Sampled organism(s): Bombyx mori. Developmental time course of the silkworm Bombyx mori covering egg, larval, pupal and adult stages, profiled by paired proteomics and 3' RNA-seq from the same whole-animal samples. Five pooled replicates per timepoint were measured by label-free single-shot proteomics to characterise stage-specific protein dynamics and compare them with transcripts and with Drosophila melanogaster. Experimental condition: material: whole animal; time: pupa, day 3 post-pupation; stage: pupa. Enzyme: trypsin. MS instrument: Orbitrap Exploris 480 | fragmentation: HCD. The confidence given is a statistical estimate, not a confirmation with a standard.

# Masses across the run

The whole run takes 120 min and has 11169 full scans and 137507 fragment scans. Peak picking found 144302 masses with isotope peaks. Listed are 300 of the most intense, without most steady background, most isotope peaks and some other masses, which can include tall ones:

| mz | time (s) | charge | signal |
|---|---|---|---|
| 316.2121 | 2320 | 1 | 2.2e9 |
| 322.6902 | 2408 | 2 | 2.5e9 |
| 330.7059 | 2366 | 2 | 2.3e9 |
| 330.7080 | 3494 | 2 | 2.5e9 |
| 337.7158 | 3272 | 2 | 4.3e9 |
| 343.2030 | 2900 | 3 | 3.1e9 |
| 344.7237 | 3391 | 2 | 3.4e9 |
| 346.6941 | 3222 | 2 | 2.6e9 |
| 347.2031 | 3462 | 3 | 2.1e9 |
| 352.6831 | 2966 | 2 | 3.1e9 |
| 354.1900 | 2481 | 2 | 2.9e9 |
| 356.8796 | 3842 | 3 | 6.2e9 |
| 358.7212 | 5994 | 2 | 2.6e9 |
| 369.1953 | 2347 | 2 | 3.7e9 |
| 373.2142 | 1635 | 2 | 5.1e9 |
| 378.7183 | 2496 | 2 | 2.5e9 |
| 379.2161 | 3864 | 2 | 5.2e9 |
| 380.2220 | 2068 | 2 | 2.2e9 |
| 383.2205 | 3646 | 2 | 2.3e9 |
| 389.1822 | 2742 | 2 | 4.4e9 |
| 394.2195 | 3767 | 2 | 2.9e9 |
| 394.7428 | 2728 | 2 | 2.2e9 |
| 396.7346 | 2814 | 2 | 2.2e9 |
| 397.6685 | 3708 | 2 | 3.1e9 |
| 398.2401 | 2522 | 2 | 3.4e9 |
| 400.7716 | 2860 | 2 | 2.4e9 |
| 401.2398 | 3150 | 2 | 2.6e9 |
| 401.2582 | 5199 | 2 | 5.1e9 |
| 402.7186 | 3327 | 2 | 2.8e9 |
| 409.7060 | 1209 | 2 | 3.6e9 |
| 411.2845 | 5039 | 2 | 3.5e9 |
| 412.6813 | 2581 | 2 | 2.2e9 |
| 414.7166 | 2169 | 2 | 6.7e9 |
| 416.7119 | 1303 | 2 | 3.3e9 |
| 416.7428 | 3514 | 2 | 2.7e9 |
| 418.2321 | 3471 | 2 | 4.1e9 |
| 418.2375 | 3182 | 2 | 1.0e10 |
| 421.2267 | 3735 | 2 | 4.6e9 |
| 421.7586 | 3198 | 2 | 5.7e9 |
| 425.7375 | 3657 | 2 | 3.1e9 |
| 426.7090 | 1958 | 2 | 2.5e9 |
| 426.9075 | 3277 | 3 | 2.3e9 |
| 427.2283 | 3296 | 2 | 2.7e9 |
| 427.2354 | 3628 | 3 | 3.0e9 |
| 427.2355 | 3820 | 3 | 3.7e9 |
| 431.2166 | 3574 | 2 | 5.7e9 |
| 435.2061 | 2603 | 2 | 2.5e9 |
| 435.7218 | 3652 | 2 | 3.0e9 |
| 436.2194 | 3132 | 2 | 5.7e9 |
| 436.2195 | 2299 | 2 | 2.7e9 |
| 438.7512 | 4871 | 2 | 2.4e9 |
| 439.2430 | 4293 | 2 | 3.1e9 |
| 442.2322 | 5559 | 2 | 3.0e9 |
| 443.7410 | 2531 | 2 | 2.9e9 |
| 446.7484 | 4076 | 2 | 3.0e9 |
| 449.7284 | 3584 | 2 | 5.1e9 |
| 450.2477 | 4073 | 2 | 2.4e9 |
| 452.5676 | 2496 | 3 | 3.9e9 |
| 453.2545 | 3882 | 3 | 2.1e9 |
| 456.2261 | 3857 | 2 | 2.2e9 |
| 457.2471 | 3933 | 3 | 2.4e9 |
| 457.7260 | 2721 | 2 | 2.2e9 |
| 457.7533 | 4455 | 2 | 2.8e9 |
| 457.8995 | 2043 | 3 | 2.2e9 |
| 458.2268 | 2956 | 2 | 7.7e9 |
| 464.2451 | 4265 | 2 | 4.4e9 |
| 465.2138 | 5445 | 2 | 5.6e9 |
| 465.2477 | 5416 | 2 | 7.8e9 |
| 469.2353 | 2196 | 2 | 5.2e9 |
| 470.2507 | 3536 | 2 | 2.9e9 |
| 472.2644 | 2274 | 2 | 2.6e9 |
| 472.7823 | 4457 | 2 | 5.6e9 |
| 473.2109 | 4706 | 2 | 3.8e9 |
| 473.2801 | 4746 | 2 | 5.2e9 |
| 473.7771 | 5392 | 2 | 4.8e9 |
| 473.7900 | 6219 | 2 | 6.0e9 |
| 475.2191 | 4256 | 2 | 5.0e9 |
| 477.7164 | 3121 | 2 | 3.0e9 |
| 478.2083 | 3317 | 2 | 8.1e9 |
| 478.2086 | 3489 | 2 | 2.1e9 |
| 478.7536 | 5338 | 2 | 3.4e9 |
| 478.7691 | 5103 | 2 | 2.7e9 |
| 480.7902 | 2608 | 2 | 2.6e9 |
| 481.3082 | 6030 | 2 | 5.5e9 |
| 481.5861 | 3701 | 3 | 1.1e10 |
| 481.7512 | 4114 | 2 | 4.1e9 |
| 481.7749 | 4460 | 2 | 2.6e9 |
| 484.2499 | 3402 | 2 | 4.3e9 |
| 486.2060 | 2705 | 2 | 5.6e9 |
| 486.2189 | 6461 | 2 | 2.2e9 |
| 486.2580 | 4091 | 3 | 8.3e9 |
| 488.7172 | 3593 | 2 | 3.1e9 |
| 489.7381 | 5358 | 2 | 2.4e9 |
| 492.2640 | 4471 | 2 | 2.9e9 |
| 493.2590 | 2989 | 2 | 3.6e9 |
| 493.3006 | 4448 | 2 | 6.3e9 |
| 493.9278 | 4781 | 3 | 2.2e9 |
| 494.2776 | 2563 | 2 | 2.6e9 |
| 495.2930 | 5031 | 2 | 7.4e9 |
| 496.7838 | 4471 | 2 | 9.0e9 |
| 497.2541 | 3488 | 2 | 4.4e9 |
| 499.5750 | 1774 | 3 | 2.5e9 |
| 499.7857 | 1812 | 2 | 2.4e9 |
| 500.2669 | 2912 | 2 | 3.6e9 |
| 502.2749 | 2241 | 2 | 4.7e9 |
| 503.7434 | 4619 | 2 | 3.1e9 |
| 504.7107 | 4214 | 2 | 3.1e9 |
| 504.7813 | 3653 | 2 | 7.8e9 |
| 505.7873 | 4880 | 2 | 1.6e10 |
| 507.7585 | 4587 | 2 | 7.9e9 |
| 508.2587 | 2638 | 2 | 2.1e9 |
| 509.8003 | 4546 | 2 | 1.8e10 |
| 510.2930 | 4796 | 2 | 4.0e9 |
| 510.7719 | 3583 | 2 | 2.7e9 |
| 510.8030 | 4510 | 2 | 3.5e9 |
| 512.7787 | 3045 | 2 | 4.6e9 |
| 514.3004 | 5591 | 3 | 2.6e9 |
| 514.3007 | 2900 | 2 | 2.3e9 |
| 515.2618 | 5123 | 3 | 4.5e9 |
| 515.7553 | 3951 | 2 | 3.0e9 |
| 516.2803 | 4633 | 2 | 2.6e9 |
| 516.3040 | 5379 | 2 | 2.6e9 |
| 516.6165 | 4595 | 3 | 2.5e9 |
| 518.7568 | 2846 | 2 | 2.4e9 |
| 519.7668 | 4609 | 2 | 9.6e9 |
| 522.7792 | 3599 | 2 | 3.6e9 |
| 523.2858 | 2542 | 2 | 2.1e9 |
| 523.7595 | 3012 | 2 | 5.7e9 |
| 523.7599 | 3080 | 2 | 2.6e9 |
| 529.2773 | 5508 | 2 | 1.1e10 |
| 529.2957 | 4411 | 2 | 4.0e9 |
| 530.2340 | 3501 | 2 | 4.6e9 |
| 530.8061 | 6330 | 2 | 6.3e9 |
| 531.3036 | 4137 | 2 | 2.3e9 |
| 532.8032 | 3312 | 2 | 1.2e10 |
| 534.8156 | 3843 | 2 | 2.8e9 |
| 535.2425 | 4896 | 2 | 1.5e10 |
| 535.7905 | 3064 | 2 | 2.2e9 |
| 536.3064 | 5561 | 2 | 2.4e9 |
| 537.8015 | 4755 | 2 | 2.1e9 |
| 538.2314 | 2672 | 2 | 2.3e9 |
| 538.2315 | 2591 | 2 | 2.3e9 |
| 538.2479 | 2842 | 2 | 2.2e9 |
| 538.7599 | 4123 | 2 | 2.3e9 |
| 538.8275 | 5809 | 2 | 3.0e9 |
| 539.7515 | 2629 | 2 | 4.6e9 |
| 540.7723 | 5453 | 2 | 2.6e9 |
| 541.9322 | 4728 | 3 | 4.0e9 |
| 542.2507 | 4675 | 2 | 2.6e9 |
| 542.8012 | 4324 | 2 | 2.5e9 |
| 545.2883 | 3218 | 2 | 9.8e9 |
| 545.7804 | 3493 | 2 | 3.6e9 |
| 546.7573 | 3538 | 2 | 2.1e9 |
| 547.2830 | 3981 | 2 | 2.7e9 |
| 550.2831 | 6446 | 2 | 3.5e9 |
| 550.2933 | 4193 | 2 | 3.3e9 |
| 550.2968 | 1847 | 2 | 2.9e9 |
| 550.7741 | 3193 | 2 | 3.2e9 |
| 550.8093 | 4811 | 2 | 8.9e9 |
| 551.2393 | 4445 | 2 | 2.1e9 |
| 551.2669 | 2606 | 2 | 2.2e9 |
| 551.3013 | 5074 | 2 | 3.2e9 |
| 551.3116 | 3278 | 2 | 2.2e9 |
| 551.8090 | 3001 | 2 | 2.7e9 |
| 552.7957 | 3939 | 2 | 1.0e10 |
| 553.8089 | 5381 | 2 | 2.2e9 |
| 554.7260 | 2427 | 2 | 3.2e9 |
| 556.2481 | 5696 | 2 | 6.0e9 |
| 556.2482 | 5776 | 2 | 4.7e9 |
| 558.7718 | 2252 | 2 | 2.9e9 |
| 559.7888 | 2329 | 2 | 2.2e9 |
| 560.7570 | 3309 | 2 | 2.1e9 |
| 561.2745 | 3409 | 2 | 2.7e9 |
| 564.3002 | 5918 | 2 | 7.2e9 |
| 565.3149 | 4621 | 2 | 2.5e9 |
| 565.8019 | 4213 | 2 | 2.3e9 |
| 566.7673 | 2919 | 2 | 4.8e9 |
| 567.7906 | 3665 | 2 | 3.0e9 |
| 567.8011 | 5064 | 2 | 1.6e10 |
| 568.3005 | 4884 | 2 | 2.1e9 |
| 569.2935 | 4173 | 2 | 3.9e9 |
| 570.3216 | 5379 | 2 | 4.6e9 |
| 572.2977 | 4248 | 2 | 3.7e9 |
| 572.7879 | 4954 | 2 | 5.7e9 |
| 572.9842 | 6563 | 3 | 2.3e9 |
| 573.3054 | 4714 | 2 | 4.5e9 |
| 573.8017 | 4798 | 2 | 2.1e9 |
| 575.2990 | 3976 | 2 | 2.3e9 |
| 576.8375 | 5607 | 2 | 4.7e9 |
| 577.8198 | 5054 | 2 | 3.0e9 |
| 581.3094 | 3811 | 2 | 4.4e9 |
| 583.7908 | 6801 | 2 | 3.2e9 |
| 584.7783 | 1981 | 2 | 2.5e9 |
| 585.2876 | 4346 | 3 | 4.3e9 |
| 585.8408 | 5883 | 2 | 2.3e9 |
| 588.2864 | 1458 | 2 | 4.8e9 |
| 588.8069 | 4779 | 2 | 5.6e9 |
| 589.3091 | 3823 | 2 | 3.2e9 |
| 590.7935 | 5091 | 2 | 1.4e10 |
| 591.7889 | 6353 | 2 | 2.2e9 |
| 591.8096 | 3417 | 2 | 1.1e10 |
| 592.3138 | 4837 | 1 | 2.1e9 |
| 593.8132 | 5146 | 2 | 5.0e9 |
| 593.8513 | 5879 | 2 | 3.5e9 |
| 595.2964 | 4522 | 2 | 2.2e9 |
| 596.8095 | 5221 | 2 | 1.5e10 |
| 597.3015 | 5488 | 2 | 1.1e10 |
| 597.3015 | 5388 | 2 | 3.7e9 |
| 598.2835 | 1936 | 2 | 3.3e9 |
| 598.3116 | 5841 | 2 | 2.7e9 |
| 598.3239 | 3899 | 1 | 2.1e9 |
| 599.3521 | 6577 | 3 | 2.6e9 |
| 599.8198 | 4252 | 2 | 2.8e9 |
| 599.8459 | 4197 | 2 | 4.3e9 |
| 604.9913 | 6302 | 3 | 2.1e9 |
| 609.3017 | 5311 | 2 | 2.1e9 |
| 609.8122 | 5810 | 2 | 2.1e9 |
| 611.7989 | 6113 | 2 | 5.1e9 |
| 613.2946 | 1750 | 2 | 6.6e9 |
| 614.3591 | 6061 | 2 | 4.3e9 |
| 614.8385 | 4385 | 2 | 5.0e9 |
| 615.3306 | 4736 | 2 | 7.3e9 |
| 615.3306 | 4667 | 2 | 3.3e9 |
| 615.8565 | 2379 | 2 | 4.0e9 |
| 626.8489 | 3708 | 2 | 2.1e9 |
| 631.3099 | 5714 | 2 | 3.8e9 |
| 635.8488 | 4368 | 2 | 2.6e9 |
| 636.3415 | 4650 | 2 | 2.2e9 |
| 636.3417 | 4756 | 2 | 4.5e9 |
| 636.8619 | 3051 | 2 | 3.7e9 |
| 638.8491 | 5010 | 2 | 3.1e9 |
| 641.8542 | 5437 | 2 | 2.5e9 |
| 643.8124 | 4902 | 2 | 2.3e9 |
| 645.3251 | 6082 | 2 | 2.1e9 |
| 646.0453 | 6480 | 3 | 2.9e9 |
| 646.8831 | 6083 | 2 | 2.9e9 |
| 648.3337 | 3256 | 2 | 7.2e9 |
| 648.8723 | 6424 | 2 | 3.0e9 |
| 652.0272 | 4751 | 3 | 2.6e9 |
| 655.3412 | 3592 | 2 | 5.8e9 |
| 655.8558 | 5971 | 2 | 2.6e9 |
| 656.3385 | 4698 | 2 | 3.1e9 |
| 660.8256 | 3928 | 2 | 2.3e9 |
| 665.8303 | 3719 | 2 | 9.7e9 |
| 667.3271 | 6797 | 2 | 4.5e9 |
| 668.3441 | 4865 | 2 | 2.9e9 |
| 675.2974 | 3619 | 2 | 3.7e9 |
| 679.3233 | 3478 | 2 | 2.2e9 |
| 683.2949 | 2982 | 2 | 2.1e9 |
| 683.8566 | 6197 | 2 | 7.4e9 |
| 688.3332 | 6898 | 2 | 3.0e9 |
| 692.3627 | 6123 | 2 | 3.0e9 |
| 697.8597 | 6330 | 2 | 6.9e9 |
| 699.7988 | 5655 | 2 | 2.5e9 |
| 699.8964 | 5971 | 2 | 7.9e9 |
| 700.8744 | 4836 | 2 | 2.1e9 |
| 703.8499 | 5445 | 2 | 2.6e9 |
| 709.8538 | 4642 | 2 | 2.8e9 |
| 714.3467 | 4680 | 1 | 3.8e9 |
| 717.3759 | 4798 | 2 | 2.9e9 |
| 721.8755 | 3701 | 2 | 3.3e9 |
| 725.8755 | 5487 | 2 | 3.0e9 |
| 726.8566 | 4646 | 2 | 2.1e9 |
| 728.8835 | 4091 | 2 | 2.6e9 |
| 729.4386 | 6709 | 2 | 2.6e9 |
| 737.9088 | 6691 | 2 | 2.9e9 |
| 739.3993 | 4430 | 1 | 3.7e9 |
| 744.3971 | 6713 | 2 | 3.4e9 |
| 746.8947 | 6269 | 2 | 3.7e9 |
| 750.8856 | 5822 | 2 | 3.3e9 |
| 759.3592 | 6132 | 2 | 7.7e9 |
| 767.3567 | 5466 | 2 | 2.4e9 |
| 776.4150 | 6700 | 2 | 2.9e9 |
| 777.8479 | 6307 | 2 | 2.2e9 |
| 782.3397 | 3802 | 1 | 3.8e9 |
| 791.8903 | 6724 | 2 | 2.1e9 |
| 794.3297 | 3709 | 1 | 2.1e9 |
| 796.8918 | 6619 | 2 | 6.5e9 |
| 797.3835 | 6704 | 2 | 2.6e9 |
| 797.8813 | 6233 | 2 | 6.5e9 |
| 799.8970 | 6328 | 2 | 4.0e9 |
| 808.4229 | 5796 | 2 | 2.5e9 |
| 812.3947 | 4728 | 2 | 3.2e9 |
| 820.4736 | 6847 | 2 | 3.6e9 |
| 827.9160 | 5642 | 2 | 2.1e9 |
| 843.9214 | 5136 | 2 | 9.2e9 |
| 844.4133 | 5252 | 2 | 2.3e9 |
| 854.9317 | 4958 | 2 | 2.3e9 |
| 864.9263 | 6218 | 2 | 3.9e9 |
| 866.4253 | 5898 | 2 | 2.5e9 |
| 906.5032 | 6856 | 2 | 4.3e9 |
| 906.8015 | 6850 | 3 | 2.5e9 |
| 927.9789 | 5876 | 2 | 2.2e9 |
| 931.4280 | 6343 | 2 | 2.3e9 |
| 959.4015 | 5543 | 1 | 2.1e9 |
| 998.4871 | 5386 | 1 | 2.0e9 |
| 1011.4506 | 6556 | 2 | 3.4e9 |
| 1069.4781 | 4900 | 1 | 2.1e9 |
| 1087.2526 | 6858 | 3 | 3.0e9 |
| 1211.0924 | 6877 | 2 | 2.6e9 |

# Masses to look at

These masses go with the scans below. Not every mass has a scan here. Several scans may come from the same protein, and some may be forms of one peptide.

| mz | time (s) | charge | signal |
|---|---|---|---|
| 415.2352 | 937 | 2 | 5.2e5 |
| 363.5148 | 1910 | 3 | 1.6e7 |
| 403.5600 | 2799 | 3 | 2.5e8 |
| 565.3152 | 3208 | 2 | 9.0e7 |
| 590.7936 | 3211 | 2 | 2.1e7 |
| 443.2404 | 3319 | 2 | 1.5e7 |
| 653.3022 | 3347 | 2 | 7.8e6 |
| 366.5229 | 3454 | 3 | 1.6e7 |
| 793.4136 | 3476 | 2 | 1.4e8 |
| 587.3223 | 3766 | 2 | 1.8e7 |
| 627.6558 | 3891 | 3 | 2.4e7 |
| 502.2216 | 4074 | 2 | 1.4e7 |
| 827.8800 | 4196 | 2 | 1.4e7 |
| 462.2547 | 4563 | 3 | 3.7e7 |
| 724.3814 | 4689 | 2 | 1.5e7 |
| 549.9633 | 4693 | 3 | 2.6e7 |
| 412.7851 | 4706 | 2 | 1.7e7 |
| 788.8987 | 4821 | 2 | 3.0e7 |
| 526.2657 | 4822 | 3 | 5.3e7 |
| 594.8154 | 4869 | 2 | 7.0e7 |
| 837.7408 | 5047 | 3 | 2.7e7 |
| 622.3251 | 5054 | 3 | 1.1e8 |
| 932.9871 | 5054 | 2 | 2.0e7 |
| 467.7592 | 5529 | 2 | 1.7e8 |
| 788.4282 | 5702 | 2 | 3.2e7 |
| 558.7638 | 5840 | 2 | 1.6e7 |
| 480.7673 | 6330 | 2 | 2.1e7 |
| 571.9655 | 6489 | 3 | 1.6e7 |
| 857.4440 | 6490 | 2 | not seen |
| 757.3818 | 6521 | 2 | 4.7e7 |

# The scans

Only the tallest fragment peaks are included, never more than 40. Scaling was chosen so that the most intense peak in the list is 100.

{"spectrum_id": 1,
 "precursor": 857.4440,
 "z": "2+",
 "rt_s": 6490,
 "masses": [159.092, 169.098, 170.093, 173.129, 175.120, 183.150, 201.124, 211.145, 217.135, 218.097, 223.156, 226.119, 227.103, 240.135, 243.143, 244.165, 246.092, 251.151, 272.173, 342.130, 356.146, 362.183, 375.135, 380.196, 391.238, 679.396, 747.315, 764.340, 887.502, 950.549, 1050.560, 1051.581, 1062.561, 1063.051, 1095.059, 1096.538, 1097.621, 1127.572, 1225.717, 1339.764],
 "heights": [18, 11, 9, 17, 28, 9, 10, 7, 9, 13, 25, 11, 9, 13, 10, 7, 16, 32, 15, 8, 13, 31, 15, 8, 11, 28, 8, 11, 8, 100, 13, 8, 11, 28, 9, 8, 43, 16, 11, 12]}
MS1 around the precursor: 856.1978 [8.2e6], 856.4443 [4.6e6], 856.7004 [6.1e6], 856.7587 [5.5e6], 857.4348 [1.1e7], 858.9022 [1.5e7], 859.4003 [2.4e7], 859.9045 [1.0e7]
Best match: NMENKFPLFTAVFR [very likely]
Assignments: 175.120: y1; 218.097: a2; 246.092: b2; 375.135: b3; 747.315: b6-NH3; 764.340: b6; 950.549: y8; 1097.621: y9; 1225.717: y10; 1339.764: y11

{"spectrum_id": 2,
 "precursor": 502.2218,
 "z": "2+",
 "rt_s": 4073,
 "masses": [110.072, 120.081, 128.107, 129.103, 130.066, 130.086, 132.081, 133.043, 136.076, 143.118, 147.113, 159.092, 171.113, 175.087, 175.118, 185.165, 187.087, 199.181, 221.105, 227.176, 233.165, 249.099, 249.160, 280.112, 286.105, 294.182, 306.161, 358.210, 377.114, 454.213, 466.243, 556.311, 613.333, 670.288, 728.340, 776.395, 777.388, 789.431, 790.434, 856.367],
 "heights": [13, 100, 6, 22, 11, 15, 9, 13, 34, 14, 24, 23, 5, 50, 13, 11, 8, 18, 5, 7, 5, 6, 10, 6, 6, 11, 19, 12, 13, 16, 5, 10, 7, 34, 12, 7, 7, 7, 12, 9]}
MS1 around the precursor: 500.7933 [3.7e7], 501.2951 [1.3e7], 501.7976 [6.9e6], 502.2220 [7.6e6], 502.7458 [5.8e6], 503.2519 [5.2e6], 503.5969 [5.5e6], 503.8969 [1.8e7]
Best match: FWSEC[+57.0215]FK [near certain]
Assignments: 120.081: immonium F; 129.103: y1-H2O; 130.086: y1-NH3; 133.043: immonium C(cam); 147.113: y1; 159.092: immonium W; 294.182: y2; 306.161: a2; 377.114: int SEC[+57.0215]; 454.213: y3; 670.288: y5; 856.367: y6

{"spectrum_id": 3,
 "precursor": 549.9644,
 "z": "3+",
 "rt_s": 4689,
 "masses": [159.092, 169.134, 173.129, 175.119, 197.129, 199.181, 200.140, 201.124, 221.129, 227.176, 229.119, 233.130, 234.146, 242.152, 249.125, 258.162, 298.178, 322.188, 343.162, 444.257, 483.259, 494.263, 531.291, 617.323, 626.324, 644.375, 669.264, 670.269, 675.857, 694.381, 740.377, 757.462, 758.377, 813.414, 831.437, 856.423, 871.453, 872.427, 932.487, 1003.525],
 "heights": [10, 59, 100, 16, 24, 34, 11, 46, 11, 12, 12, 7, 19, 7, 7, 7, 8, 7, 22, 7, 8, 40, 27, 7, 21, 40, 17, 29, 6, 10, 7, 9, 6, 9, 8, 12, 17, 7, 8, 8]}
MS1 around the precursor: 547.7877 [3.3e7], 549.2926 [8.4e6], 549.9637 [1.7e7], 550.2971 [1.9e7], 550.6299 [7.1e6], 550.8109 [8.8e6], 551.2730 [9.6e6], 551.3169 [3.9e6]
Best match: SIPVTFATHSIPYSK [near certain]
Assignments: 169.134: int PV-CO; 173.129: a2; 197.129: int PV; 201.124: b2; 221.129: int TF-CO; 234.146: y2; 249.125: int TF; 298.178: b3; 483.259: y13(3+); 494.263: y4; 626.324: y11(2+); 675.857: y12(2+); 694.381: y6; 831.437: y7; 932.487: y8; 1003.525: y9

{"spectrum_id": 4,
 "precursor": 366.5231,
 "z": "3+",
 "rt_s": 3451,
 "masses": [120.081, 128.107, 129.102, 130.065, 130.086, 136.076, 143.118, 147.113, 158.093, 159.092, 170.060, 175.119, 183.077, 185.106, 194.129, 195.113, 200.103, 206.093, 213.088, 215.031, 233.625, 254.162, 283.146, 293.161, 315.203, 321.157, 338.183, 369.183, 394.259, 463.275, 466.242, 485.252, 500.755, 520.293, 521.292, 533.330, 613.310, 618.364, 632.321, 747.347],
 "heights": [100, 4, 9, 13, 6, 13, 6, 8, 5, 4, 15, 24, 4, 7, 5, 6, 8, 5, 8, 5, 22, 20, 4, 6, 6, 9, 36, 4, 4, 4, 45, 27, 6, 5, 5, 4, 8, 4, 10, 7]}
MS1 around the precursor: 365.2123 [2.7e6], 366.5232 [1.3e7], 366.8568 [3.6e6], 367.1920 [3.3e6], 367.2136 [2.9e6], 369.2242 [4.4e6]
Best match: PRPDFFYR [near certain]
Assignments: 120.081: immonium F; 136.076: immonium Y; 158.093: y1-NH3; 175.119: y1; 213.088: int PD; 233.625: b4(2+); 254.162: b2; 321.157: y2-NH3; 338.183: y2; 466.242: b4; 485.252: y3; 500.755: y7(2+); 613.310: b5; 632.321: y4; 747.347: y5

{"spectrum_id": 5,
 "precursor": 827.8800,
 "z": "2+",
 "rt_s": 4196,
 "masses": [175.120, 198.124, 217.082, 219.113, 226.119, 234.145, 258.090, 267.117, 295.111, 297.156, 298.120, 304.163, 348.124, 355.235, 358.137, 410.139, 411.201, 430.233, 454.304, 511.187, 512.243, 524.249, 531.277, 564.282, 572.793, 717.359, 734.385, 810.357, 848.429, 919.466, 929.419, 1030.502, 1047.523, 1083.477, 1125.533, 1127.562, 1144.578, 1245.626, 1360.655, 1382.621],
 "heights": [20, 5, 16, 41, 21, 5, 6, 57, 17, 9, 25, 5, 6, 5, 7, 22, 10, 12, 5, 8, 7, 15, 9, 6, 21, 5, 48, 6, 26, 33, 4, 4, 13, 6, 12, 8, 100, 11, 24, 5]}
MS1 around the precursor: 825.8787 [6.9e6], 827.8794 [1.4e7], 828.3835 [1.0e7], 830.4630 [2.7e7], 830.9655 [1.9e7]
Best match: YMDTPQANPLGYER [near certain]
Assignments: 175.120: y1; 198.124: int PQ-CO; 217.082: int DT; 226.119: int PQ; 267.117: a2; 295.111: b2; 297.156: int PQA; 304.163: y2; 348.124: int MDT; 410.139: b3; 411.201: int PQAN; 511.187: b4; 524.249: y4; 564.282: y10-NH3(2+); 572.793: y10(2+); 717.359: y6-NH3; 734.385: y6; 848.429: y7; 919.466: y8; 1030.502: y9-NH3; 1047.523: y9; 1144.578: y10; 1245.626: y11; 1360.655: y12

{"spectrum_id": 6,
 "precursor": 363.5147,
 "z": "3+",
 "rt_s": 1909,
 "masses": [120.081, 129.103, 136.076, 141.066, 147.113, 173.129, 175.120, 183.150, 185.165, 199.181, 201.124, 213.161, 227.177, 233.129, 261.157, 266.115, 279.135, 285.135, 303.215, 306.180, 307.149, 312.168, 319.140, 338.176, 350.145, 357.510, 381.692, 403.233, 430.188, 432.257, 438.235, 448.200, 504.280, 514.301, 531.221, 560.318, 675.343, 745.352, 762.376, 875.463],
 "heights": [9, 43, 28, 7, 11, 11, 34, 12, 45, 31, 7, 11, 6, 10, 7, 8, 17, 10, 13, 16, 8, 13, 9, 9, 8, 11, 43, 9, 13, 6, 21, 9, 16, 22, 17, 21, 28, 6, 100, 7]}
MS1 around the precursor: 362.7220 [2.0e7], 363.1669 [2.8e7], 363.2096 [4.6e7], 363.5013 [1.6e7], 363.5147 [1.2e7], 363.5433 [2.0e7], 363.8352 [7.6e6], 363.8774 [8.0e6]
Best match: HFYHTLDR [very likely]
Assignments: 120.081: immonium F; 136.076: immonium Y; 175.120: y1; 285.135: b2; 312.168: y5-H2O(2+); 357.510: parent-H2O(3+); 403.233: y3; 430.188: b3-H2O; 448.200: b3; 504.280: y4

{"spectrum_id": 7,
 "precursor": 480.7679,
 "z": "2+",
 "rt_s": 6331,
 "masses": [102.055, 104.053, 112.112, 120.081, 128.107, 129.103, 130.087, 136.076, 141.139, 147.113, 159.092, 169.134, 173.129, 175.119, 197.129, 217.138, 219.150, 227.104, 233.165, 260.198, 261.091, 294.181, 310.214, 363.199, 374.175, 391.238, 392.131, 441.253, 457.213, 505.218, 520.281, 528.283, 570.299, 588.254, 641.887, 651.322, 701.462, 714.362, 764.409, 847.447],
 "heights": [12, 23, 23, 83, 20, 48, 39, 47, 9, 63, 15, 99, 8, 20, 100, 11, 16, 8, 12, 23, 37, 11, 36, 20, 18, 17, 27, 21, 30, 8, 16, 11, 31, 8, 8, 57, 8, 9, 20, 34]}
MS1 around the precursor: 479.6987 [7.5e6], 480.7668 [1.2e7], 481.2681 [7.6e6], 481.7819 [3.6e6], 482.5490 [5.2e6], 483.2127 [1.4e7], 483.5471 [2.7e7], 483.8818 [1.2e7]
Best match: [+26.0157]-LGLMEMIK [very likely]
Assignments: 102.055: immonium E; 104.053: immonium M; 112.112: a1; 129.103: y1-H2O; 130.087: y1-NH3; 147.113: y1; 169.134: a2; 197.129: b2; 260.198: y2; 261.091: int ME; 310.214: b3; 374.175: int LME; 391.238: y3; 392.131: int MEM; 441.253: b4; 505.218: int LMEM; 520.281: y4; 570.299: b5; 651.322: y5; 764.409: y6

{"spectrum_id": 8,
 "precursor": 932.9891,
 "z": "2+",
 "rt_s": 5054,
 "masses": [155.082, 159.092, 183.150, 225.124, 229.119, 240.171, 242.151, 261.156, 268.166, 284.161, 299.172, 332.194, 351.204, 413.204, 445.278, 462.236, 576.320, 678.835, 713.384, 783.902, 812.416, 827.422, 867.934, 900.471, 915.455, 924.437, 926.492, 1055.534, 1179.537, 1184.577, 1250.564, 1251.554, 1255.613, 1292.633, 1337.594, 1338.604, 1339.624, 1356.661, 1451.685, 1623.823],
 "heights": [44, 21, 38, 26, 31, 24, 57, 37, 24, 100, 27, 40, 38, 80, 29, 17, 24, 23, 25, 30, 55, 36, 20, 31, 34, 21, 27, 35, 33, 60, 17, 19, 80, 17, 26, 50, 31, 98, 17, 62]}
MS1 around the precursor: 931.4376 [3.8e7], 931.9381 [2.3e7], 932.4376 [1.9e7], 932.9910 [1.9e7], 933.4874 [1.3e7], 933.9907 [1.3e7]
Best match: LQGPITAEEVNHMLANK [very likely]
Assignments: 155.082: int GP; 225.124: b2-NH3; 229.119: int EV; 242.151: b2; 261.156: y2; 268.166: int GPI; 299.172: b3; 332.194: y3; 445.278: y4; 576.320: y5; 678.835: y12(2+); 713.384: y6; 783.902: y14(2+); 812.416: y15(2+); 827.422: y7; 867.934: y16-NH3(2+); 926.492: y8; 1055.534: y9; 1184.577: y10; 1255.613: y11; 1339.624: y12-NH3; 1356.661: y12; 1623.823: y15

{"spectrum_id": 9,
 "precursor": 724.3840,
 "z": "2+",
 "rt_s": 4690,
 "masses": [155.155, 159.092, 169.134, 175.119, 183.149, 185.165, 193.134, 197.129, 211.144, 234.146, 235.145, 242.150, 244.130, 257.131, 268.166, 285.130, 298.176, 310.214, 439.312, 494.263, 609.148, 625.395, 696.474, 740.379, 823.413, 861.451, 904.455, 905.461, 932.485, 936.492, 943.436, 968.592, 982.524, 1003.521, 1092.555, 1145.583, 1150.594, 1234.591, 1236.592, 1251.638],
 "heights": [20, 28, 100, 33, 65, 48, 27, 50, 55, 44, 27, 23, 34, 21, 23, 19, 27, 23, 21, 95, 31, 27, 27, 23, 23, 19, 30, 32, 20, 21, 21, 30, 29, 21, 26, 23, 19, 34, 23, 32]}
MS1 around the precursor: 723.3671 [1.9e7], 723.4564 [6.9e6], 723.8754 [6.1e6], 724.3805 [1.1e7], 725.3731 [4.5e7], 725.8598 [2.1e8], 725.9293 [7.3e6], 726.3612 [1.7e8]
Compared with scan 3, this peptide measures about 200.12 Da lighter. Recurring here: that scan's y2, y4, y8 and y9.
Best match: PVTFATHSIPYSK [near certain]
Assignments: 169.134: a2; 197.129: b2; 234.146: y2; 298.176: b3; 494.263: y4; 823.413: b8-H2O; 932.485: y8; 936.492: b9-H2O; 1003.521: y9; 1150.594: y10; 1251.638: y11

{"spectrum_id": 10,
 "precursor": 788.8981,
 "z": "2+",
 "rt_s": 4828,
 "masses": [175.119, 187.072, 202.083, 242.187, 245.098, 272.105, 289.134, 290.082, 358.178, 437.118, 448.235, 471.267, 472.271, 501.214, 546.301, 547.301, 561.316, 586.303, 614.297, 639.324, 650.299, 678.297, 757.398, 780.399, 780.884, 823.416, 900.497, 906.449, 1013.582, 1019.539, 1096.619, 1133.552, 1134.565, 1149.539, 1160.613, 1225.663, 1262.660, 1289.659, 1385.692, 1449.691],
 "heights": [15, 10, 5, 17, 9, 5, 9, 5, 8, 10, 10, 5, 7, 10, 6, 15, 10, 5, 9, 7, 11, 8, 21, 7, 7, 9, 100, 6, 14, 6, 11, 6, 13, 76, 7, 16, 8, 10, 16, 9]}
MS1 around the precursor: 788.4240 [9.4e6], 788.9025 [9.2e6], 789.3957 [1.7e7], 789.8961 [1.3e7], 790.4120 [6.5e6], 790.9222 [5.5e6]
Best match: GELKPNDFIDC[+57.0215]IR [near certain]
Assignments: 175.119: y1; 187.072: b2; 448.235: y3; 639.324: y10(2+); 823.416: y6; 1149.539: y9
Likely also present: KC[+57.0215]EM[+15.9949]IPIEWVTR (2+, m/z 789.39): 289.134: b2; 561.316: y4; 678.297: b5; 900.497: y7; 1013.582: y8; 1160.613: y9; 1289.659: y10; 1449.691: y11

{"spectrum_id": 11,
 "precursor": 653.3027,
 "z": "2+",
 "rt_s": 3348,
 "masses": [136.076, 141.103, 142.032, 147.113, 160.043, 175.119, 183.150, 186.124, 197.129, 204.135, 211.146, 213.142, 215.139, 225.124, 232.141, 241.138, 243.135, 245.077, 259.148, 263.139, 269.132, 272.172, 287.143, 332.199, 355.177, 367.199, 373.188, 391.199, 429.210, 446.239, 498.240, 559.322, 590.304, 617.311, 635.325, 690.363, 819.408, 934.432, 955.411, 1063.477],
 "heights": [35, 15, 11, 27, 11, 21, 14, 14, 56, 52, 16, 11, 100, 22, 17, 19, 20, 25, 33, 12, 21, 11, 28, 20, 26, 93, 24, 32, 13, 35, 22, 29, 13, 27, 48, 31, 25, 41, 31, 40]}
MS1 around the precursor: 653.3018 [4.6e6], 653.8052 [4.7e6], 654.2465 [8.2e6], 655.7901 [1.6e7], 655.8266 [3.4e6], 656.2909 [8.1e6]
Best match: ELEDEMLNGQK [near certain]
Assignments: 147.113: y1; 215.139: a2; 225.124: b2-H2O; 243.135: b2; 429.210: y4-NH3; 446.239: y4; 559.322: y5; 690.363: y6; 819.408: y7; 934.432: y8; 1063.477: y9

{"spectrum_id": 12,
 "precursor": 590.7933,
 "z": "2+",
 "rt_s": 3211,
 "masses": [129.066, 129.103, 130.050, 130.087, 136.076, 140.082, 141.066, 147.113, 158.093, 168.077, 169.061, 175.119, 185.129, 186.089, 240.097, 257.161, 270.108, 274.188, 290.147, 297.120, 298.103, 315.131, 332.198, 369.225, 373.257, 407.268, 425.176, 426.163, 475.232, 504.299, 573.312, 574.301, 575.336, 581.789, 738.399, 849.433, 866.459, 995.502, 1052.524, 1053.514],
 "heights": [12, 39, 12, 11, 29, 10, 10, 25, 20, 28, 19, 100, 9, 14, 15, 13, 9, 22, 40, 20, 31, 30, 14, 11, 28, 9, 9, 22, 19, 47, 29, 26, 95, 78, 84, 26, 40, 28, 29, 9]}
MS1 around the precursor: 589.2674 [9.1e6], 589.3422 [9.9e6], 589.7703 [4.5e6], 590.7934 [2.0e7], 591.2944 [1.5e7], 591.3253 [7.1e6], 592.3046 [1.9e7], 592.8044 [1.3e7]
Best match: QGEQYAMVVR [near certain]
Assignments: 136.076: immonium Y; 158.093: a2; 168.077: b2-H2O; 169.061: b2-NH3; 175.119: y1; 186.089: b2; 257.161: y2-NH3; 274.188: y2; 297.120: b3-H2O; 298.103: b3-NH3; 315.131: b3; 373.257: y3; 425.176: b4-H2O; 426.163: b4-NH3; 504.299: y4; 575.336: y5; 581.789: parent-H2O(2+); 738.399: y6; 849.433: y7-NH3; 866.459: y7; 995.502: y8; 1052.524: y9

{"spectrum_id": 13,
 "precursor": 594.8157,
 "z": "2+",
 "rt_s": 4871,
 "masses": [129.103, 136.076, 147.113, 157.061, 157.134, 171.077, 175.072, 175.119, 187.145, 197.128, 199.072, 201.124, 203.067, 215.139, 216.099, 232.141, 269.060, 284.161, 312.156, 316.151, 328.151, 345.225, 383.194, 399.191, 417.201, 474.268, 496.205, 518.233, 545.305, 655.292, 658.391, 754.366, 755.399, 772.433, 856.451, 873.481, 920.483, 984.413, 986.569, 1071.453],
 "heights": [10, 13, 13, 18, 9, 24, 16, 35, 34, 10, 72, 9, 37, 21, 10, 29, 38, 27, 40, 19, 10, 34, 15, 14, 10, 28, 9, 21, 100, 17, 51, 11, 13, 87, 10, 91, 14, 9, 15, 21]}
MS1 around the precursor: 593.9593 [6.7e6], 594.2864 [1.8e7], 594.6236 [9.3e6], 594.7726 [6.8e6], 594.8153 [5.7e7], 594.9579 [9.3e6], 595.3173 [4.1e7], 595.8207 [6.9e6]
Best match: SDLTNLAEGLR [near certain]
Assignments: 175.072: a2; 175.119: y1; 187.145: int LT-CO; 197.128: int LT-H2O; 203.067: b2; 215.139: int LT; 216.099: int TN; 316.151: b3; 345.225: y3; 399.191: b4-H2O; 417.201: b4; 474.268: y4; 545.305: y5; 658.391: y6; 772.433: y7; 856.451: y8-NH3; 873.481: y8; 986.569: y9

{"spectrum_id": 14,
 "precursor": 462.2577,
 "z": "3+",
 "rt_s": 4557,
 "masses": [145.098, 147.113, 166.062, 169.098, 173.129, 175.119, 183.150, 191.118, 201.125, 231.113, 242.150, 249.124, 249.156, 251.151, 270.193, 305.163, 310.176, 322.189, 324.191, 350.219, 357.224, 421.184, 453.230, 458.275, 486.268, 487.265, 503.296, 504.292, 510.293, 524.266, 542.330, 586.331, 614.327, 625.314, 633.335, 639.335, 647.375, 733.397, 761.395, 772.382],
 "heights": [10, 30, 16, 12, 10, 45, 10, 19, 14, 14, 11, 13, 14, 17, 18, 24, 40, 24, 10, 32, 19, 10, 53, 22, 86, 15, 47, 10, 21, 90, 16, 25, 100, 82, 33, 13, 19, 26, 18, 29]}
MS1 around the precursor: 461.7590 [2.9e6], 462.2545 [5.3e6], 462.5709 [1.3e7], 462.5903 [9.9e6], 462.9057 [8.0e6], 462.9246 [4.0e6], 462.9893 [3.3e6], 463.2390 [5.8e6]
Best match: VIHPADLESLYK [likely]
Assignments: 147.113: y1; 310.176: y2; 350.219: b3; 510.293: y4; 633.335: b6; 639.335: y5
Likely also present: RISEQFTAMFR (3+, m/z 462.57): 175.119: y1; 270.193: b2; 322.189: y2; 357.224: b3; 453.230: y3; 486.268: b4; 524.266: y4; 614.327: b5; 625.314: y5; 761.395: b6; 772.382: y6

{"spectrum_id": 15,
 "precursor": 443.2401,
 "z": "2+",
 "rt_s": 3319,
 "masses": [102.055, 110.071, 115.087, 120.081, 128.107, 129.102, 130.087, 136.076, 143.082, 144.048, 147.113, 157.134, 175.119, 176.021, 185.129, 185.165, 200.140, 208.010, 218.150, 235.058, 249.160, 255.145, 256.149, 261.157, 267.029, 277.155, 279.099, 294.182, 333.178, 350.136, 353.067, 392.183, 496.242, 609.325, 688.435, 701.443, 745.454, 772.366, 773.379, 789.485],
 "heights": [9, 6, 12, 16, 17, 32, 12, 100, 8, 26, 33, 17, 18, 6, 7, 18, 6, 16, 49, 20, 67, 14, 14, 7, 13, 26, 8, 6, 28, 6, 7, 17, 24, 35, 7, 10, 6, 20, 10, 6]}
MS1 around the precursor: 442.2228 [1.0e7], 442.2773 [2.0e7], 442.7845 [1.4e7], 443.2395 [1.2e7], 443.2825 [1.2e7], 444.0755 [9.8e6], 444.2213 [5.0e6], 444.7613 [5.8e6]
Best match: IYLYDAK [very likely]
Assignments: 129.102: y1-H2O; 130.087: y1-NH3; 136.076: immonium Y; 147.113: y1; 200.140: y2-H2O; 218.150: y2; 249.160: a2; 277.155: b2; 279.099: int YD; 333.178: y3; 350.136: int YDA; 392.183: int LYD; 496.242: y4; 609.325: y5

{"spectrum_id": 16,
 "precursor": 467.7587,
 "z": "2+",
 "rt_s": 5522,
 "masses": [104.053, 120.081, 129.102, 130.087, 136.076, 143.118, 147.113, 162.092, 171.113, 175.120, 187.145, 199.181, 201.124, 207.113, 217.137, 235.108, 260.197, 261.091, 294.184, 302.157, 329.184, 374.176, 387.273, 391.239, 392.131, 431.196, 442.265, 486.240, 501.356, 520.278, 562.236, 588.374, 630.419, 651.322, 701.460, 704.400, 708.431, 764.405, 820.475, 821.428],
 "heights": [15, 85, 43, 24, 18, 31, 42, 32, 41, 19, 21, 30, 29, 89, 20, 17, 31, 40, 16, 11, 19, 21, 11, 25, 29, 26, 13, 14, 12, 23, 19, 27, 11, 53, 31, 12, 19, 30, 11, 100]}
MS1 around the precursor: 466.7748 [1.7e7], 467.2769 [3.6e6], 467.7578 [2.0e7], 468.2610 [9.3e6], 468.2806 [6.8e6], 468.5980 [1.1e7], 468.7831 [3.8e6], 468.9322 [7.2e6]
Compared with scan 7, this peptide measures about 26.02 Da lighter. Recurring here: scan 7's y1, y2, y3, y4, y5 and y6. Shifted by that mass: that scan's b2 to 171.113.
Best match: LGLMEMIK [near certain]
Assignments: 104.053: immonium M; 129.102: y1-H2O; 130.087: y1-NH3; 143.118: a2; 147.113: y1; 171.113: b2; 260.197: y2; 374.176: int LME; 391.239: y3; 392.131: int MEM; 431.196: int GLME; 520.278: y4; 651.322: y5; 764.405: y6; 821.428: y7

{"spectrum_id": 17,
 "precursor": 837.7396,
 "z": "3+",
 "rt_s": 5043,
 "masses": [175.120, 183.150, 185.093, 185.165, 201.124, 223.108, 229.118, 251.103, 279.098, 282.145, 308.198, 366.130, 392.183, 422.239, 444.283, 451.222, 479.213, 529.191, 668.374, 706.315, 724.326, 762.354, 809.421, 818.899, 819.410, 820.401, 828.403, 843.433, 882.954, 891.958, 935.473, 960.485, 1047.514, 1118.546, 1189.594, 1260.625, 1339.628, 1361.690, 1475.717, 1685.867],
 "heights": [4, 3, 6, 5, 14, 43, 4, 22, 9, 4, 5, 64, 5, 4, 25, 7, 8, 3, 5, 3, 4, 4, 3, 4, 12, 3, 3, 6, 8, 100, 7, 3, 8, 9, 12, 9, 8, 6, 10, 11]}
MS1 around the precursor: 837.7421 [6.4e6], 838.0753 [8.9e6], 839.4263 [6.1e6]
Best match: SYDIYSPPINTAAASYESHPSLK [near certain]
Assignments: 185.093: int SP; 201.124: int SL; 223.108: a2; 229.118: int DI; 251.103: b2; 279.098: int YD; 282.145: int SPP; 308.198: int PPI; 366.130: b3; 392.183: int YDI; 422.239: int PPIN; 444.283: y4; 451.222: a4; 479.213: b4; 668.374: y6; 843.433: y16(2+); 882.954: y17-H2O(2+); 891.958: y17(2+); 935.473: y18(2+); 960.485: y8; 1047.514: y9; 1118.546: y10; 1189.594: y11; 1260.625: y12; 1475.717: y14; 1685.867: y16

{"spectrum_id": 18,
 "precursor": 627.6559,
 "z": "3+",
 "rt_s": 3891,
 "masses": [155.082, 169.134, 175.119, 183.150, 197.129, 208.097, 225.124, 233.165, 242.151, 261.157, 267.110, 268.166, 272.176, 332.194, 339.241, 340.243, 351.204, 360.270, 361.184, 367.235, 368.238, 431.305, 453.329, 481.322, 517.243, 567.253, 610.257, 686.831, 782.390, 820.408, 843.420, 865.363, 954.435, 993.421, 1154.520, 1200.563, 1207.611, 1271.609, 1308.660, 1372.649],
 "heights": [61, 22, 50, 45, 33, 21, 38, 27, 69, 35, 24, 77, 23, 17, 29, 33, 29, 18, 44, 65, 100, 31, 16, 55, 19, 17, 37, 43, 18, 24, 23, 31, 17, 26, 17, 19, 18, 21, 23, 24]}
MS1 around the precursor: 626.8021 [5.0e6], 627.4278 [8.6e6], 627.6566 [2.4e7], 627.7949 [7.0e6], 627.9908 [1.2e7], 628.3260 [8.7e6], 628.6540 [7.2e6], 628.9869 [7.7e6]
Relative to scan 8, this peptide measures about 15.98 Da heavier. Shared peaks include scan 8's b2, y2 and y3. Shifted by that mass, divided by the ion's charge: scan 8's y7 to 843.420, y10 to 1200.563, y11 to 1271.609, y12 to 1372.649, y12(2+) to 686.831.
Best match: LQGPITAEEVNHM[+15.9949]LANK [very likely]
Assignments: 225.124: b2-NH3; 242.151: b2; 261.157: y2; 268.166: int GPI; 332.194: y3; 686.831: y12(2+); 820.408: y15(2+); 843.420: y7; 1200.563: y10; 1207.611: y11-CH4SO; 1271.609: y11; 1308.660: y12-CH4SO; 1372.649: y12

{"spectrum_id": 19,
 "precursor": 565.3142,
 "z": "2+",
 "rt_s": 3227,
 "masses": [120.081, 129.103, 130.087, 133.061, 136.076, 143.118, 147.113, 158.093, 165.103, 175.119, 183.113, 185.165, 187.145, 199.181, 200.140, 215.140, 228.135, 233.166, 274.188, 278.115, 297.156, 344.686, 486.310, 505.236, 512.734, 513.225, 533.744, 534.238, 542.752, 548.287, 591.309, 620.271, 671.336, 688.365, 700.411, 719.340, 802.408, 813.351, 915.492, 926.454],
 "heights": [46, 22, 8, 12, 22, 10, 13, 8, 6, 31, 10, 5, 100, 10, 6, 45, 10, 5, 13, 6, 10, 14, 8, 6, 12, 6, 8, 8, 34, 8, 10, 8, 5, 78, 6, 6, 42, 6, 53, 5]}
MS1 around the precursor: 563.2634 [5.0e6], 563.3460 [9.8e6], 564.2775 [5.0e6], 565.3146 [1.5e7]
Best match: TIINPSTEVR [very likely]
Assignments: 158.093: y1-NH3; 175.119: y1; 187.145: a2; 200.140: int IN-CO; 215.140: b2; 228.135: int IN; 274.188: y2; 344.686: y6(2+); 591.309: y5; 671.336: y6-NH3; 688.365: y6; 802.408: y7; 915.492: y8

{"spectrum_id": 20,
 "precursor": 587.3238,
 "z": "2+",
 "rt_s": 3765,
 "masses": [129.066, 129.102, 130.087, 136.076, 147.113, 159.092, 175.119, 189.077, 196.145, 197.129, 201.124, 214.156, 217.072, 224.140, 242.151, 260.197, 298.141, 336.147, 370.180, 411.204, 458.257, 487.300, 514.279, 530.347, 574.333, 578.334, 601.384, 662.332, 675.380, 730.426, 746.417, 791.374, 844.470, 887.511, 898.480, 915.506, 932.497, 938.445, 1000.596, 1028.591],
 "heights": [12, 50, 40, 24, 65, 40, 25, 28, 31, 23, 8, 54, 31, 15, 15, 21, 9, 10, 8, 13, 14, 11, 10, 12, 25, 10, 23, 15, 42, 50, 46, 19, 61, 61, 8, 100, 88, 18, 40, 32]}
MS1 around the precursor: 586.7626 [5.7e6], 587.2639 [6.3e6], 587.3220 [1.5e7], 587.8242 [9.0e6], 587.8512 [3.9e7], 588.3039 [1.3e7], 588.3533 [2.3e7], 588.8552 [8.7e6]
Best match: QIWATSGGVVR [near certain]
Assignments: 159.092: immonium W; 175.119: y1; 214.156: a2; 224.140: b2-H2O; 242.151: b2; 411.204: b3-NH3; 487.300: y5; 574.333: y6; 675.380: y7; 746.417: y8; 932.497: y9

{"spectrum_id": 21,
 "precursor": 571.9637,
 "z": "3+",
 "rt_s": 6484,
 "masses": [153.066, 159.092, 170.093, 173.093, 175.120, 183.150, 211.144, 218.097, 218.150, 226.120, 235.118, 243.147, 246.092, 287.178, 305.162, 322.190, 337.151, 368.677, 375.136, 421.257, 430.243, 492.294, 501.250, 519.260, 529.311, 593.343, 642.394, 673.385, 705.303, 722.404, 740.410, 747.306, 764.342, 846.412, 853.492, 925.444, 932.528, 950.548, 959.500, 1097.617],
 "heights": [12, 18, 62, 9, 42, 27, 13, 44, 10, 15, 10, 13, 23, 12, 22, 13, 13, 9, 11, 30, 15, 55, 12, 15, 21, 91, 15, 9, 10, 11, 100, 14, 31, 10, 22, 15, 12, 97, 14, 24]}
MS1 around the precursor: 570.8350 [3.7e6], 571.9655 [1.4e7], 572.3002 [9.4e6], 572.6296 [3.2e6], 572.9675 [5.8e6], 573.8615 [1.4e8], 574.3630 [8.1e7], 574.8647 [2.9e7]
Same neutral mass as scan 1, in a different charge state and at about the same time. The peaks in common include scan 1's b2, b3, b6, y1, y8 and y9.
Best match: NMENKFPLFTAVFR [near certain]
Assignments: 173.093: int TA; 175.120: y1; 183.150: int PL-CO; 211.144: int PL; 218.097: a2; 243.147: int NK; 246.092: b2; 305.162: y2-NH3; 322.190: y2; 375.136: b3; 421.257: y3; 492.294: y4; 519.260: int ENKF; 593.343: y5; 722.404: y6-H2O; 740.410: y6; 764.342: b6; 853.492: y7; 932.528: y8-H2O; 950.548: y8; 1097.617: y9

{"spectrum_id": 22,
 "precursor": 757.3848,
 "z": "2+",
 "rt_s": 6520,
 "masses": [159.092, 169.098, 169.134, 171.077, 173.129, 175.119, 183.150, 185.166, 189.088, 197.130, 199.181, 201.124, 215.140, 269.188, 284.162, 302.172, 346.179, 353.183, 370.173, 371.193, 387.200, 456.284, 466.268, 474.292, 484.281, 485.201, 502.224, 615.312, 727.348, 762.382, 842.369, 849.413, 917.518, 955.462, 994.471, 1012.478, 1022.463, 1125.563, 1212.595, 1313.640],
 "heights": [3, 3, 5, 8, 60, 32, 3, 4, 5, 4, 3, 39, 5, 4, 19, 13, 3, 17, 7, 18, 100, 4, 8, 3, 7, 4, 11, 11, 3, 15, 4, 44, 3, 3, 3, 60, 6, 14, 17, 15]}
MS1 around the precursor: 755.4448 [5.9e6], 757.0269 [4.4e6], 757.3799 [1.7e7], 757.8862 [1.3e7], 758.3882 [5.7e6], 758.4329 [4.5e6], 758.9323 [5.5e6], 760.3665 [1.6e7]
Best match: SLTSLYSFIDPDR [near certain]
Assignments: 171.077: int TS-H2O; 173.129: a2; 175.119: y1; 189.088: int TS; 197.130: int LT-H2O; 201.124: b2; 215.140: int LT; 284.162: b3-H2O; 302.172: b3; 370.173: y3-NH3; 371.193: b4-H2O; 387.200: y3; 484.281: b5-H2O; 485.201: y4-NH3; 502.224: y4; 615.312: y5; 762.382: y6; 849.413: y7; 994.471: y8-H2O; 1012.478: y8; 1125.563: y9; 1212.595: y10; 1313.640: y11

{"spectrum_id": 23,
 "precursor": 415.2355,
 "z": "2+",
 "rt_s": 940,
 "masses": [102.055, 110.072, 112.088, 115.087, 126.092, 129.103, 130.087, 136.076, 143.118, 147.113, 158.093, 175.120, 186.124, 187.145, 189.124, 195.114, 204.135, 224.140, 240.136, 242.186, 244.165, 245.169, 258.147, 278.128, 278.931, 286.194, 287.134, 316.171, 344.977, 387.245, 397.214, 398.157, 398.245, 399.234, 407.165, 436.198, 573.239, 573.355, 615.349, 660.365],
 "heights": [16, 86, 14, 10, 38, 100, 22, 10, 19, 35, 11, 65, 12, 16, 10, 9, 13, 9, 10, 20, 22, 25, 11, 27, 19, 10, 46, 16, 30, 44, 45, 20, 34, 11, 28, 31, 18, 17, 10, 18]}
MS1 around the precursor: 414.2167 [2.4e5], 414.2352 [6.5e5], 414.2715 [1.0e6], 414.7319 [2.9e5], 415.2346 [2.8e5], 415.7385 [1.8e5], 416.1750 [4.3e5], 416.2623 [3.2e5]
Best match: no confident match

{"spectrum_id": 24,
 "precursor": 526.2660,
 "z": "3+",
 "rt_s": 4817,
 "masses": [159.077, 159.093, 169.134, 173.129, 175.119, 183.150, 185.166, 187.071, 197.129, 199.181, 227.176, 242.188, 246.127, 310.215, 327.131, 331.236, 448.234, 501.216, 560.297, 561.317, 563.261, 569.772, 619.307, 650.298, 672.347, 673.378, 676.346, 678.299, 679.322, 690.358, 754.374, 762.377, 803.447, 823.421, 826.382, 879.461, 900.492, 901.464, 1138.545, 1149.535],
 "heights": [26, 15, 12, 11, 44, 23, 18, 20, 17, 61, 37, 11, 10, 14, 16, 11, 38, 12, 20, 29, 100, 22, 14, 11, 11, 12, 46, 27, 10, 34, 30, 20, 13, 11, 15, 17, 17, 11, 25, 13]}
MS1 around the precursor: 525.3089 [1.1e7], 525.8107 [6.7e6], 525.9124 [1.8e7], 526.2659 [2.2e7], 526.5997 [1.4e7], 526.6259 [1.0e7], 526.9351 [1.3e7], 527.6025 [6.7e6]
Same neutral mass as scan 10, at another charge and at about the same time. Recurring here: that scan's b2, y1, y3, y6 and y9.
Best match: GELKPNDFIDC[+57.0215]IR [near certain]
Assignments: 159.077: a2; 175.119: y1; 187.071: b2; 327.131: int PND; 448.234: y3; 563.261: y4; 676.346: y5; 754.374: b7; 823.421: y6; 1149.535: y9

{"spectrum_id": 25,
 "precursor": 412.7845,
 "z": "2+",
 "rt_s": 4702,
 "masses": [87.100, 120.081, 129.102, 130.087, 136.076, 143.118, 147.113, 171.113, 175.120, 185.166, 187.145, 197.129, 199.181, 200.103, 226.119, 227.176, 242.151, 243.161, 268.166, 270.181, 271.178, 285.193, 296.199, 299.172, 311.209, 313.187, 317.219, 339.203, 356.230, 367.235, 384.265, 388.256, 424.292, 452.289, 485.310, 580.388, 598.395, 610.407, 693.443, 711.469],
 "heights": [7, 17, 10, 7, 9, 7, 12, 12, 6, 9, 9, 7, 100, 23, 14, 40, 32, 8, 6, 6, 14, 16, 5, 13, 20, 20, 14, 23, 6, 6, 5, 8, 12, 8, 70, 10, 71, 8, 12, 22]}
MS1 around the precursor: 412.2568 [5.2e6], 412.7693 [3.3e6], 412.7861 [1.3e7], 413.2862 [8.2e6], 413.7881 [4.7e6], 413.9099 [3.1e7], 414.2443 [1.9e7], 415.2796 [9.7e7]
Best match: LILPAGIK [very likely]
Assignments: 129.102: y1-H2O; 130.087: y1-NH3; 143.118: int GI-CO; 147.113: y1; 171.113: int GI; 199.181: a2; 226.119: int PAG; 227.176: b2; 242.151: int AGI; 243.161: y5(2+); 317.219: y3; 339.203: int LPAG; 388.256: y4; 485.310: y5; 598.395: y6

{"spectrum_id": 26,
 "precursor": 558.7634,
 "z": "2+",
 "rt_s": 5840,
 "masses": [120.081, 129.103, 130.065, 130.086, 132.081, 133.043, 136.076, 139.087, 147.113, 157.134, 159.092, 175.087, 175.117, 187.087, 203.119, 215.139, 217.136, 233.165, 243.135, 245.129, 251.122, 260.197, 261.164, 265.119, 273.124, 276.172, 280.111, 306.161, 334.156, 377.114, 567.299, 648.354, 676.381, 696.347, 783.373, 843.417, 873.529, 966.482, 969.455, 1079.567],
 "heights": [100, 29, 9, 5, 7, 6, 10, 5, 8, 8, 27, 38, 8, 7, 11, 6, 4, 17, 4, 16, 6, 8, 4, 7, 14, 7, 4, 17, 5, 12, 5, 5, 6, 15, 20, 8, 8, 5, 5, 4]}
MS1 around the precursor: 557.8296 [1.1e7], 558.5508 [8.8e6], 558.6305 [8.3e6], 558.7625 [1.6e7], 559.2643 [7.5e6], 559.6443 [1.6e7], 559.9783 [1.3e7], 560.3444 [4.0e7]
Against scan 2, this peptide measures about 113.08 Da heavier. Shifted by that mass: that scan's y1 to 260.197 (y2 here), y3 to 567.299 (y4 here), y5 to 783.373 (y6 here), y6 to 969.455 (y7 here).
Best match: FWSEC[+57.0215]FKL [near certain]
Assignments: 120.081: immonium F; 133.043: immonium C(cam); 159.092: immonium W; 260.197: y2; 276.172: int FK; 306.161: a2; 334.156: b2; 377.114: int SEC[+57.0215]; 567.299: y4; 696.347: y5; 783.373: y6; 969.455: y7

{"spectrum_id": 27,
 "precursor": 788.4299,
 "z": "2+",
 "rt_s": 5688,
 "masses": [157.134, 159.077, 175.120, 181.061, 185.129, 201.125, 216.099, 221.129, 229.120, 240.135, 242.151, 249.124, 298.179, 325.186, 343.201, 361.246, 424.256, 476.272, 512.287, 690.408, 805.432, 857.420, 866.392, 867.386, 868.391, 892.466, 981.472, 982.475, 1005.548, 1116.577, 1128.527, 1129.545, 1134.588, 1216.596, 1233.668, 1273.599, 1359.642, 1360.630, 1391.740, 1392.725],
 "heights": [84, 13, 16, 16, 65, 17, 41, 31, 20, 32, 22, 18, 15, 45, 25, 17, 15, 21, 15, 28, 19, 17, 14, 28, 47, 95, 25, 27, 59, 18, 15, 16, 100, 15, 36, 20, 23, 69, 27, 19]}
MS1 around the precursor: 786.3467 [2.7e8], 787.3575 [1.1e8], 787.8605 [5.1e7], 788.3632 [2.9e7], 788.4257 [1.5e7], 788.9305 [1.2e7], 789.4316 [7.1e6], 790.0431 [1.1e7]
Best match: ALGTVEISDTLDTIK [near certain]
Assignments: 157.134: a2; 159.077: int GT; 185.129: b2; 201.125: int TV; 229.120: int VE; 242.151: b3; 325.186: b4-H2O; 343.201: b4; 361.246: y3; 424.256: b5-H2O; 476.272: y4; 690.408: y6; 805.432: y7; 892.466: y8; 1005.548: y9; 1116.577: y10-H2O; 1134.588: y10; 1233.668: y11; 1391.740: y13

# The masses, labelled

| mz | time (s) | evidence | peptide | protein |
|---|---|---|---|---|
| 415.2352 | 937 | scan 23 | unknown | - |
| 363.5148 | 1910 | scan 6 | HFYHTLDR | Venom dipeptidyl peptidase 4 (A0A8R2AMY6) |
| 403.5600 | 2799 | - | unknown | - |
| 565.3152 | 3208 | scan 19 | TIINPSTEVR | BmorCPFL2 |
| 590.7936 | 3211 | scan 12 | QGEQYAMVVR | Venom dipeptidyl peptidase 4 (A0A8R2AMY6) |
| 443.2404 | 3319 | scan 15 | IYLYDAK | Venom dipeptidyl peptidase 4 (A0A8R2AMY6) |
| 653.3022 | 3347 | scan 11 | ELEDEMLNGQK | Glycerol-3-phosphate dehydrogenase [NAD(+)] (A0A8R2HLH5) |
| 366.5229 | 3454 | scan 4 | PRPDFFYR | Phosphatidic acid phosphatase type 2/haloperoxidase domain-containing protein (A0A8R1WJI3) |
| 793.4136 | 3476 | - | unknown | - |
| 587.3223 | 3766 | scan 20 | QIWATSGGVVR | Venom dipeptidyl peptidase 4 (A0A8R2AMY6) |
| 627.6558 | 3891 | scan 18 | LQGPITAEEVNHM[+15.9949]LANK | Glycerol-3-phosphate dehydrogenase [NAD(+)] (A0A8R2HLH5) |
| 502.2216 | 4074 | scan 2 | FWSEC[+57.0215]FK | Venom dipeptidyl peptidase 4 (A0A8R2AMY6) |
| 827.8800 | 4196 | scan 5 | YMDTPQANPLGYER | Venom dipeptidyl peptidase 4 (A0A8R2AMY6) |
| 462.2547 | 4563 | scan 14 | VIHPADLESLYK (uncertain) | Phosphatidic acid phosphatase type 2/haloperoxidase domain-containing protein (A0A8R1WJI3), if the peptide is right |
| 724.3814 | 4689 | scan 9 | PVTFATHSIPYSK | BmorCPFL2 |
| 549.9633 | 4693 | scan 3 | SIPVTFATHSIPYSK | BmorCPFL2 |
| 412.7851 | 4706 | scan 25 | LILPAGIK | Venom dipeptidyl peptidase 4 (A0A8R2AMY6) |
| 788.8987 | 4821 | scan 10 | GELKPNDFIDC[+57.0215]IR | Glycerol-3-phosphate dehydrogenase [NAD(+)] (A0A8R2HLH5) |
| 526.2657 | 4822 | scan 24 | GELKPNDFIDC[+57.0215]IR | Glycerol-3-phosphate dehydrogenase [NAD(+)] (A0A8R2HLH5) |
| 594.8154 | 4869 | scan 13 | SDLTNLAEGLR | Venom dipeptidyl peptidase 4 (A0A8R2AMY6) |
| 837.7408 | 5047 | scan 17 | SYDIYSPPINTAAASYESHPSLK | BmorCPFL2 |
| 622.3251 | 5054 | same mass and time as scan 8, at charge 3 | LQGPITAEEVNHMLANK | Glycerol-3-phosphate dehydrogenase [NAD(+)] (A0A8R2HLH5) |
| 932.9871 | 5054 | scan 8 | LQGPITAEEVNHMLANK | Glycerol-3-phosphate dehydrogenase [NAD(+)] (A0A8R2HLH5) |
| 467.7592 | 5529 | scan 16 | LGLMEMIK | Glycerol-3-phosphate dehydrogenase [NAD(+)] (A0A8R2HLH5) |
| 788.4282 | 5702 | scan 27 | ALGTVEISDTLDTIK | Venom dipeptidyl peptidase 4 (A0A8R2AMY6) |
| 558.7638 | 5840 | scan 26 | FWSEC[+57.0215]FKL | Venom dipeptidyl peptidase 4 (A0A8R2AMY6) |
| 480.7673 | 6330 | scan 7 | [+26.0157]-LGLMEMIK | Glycerol-3-phosphate dehydrogenase [NAD(+)] (A0A8R2HLH5) |
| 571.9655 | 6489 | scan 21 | NMENKFPLFTAVFR | Glycerol-3-phosphate dehydrogenase [NAD(+)] (A0A8R2HLH5) |
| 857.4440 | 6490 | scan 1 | NMENKFPLFTAVFR | Glycerol-3-phosphate dehydrogenase [NAD(+)] (A0A8R2HLH5) |
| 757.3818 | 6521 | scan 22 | SLTSLYSFIDPDR | Venom dipeptidyl peptidase 4 (A0A8R2AMY6) |

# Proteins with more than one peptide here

- Scans 1, 7, 8, 10, 11, 16, 18, 21 and 24: 5 peptides of Glycerol-3-phosphate dehydrogenase [NAD(+)] (692517, A0A8R2HLH5). These scans cover residues 235-242, 290-331 and 335-347 of its 365 residues.
- Scans 2, 5, 6, 12, 13, 15, 20, 22, 25, 26 and 27: 11 peptides of Venom dipeptidyl peptidase 4 (A0A8R2AMY6). These scans cover residues 410-420, 456-462, 504-521, 574-601, 649-673 and 725-740 of its 740 residues.
- Scans 3, 9, 17 and 19: 4 peptides of Putative cuticle protein (BmorCPFL2, C0H6C5). These scans cover residues 43-52, 137-151 and 205-227 of its 252 residues.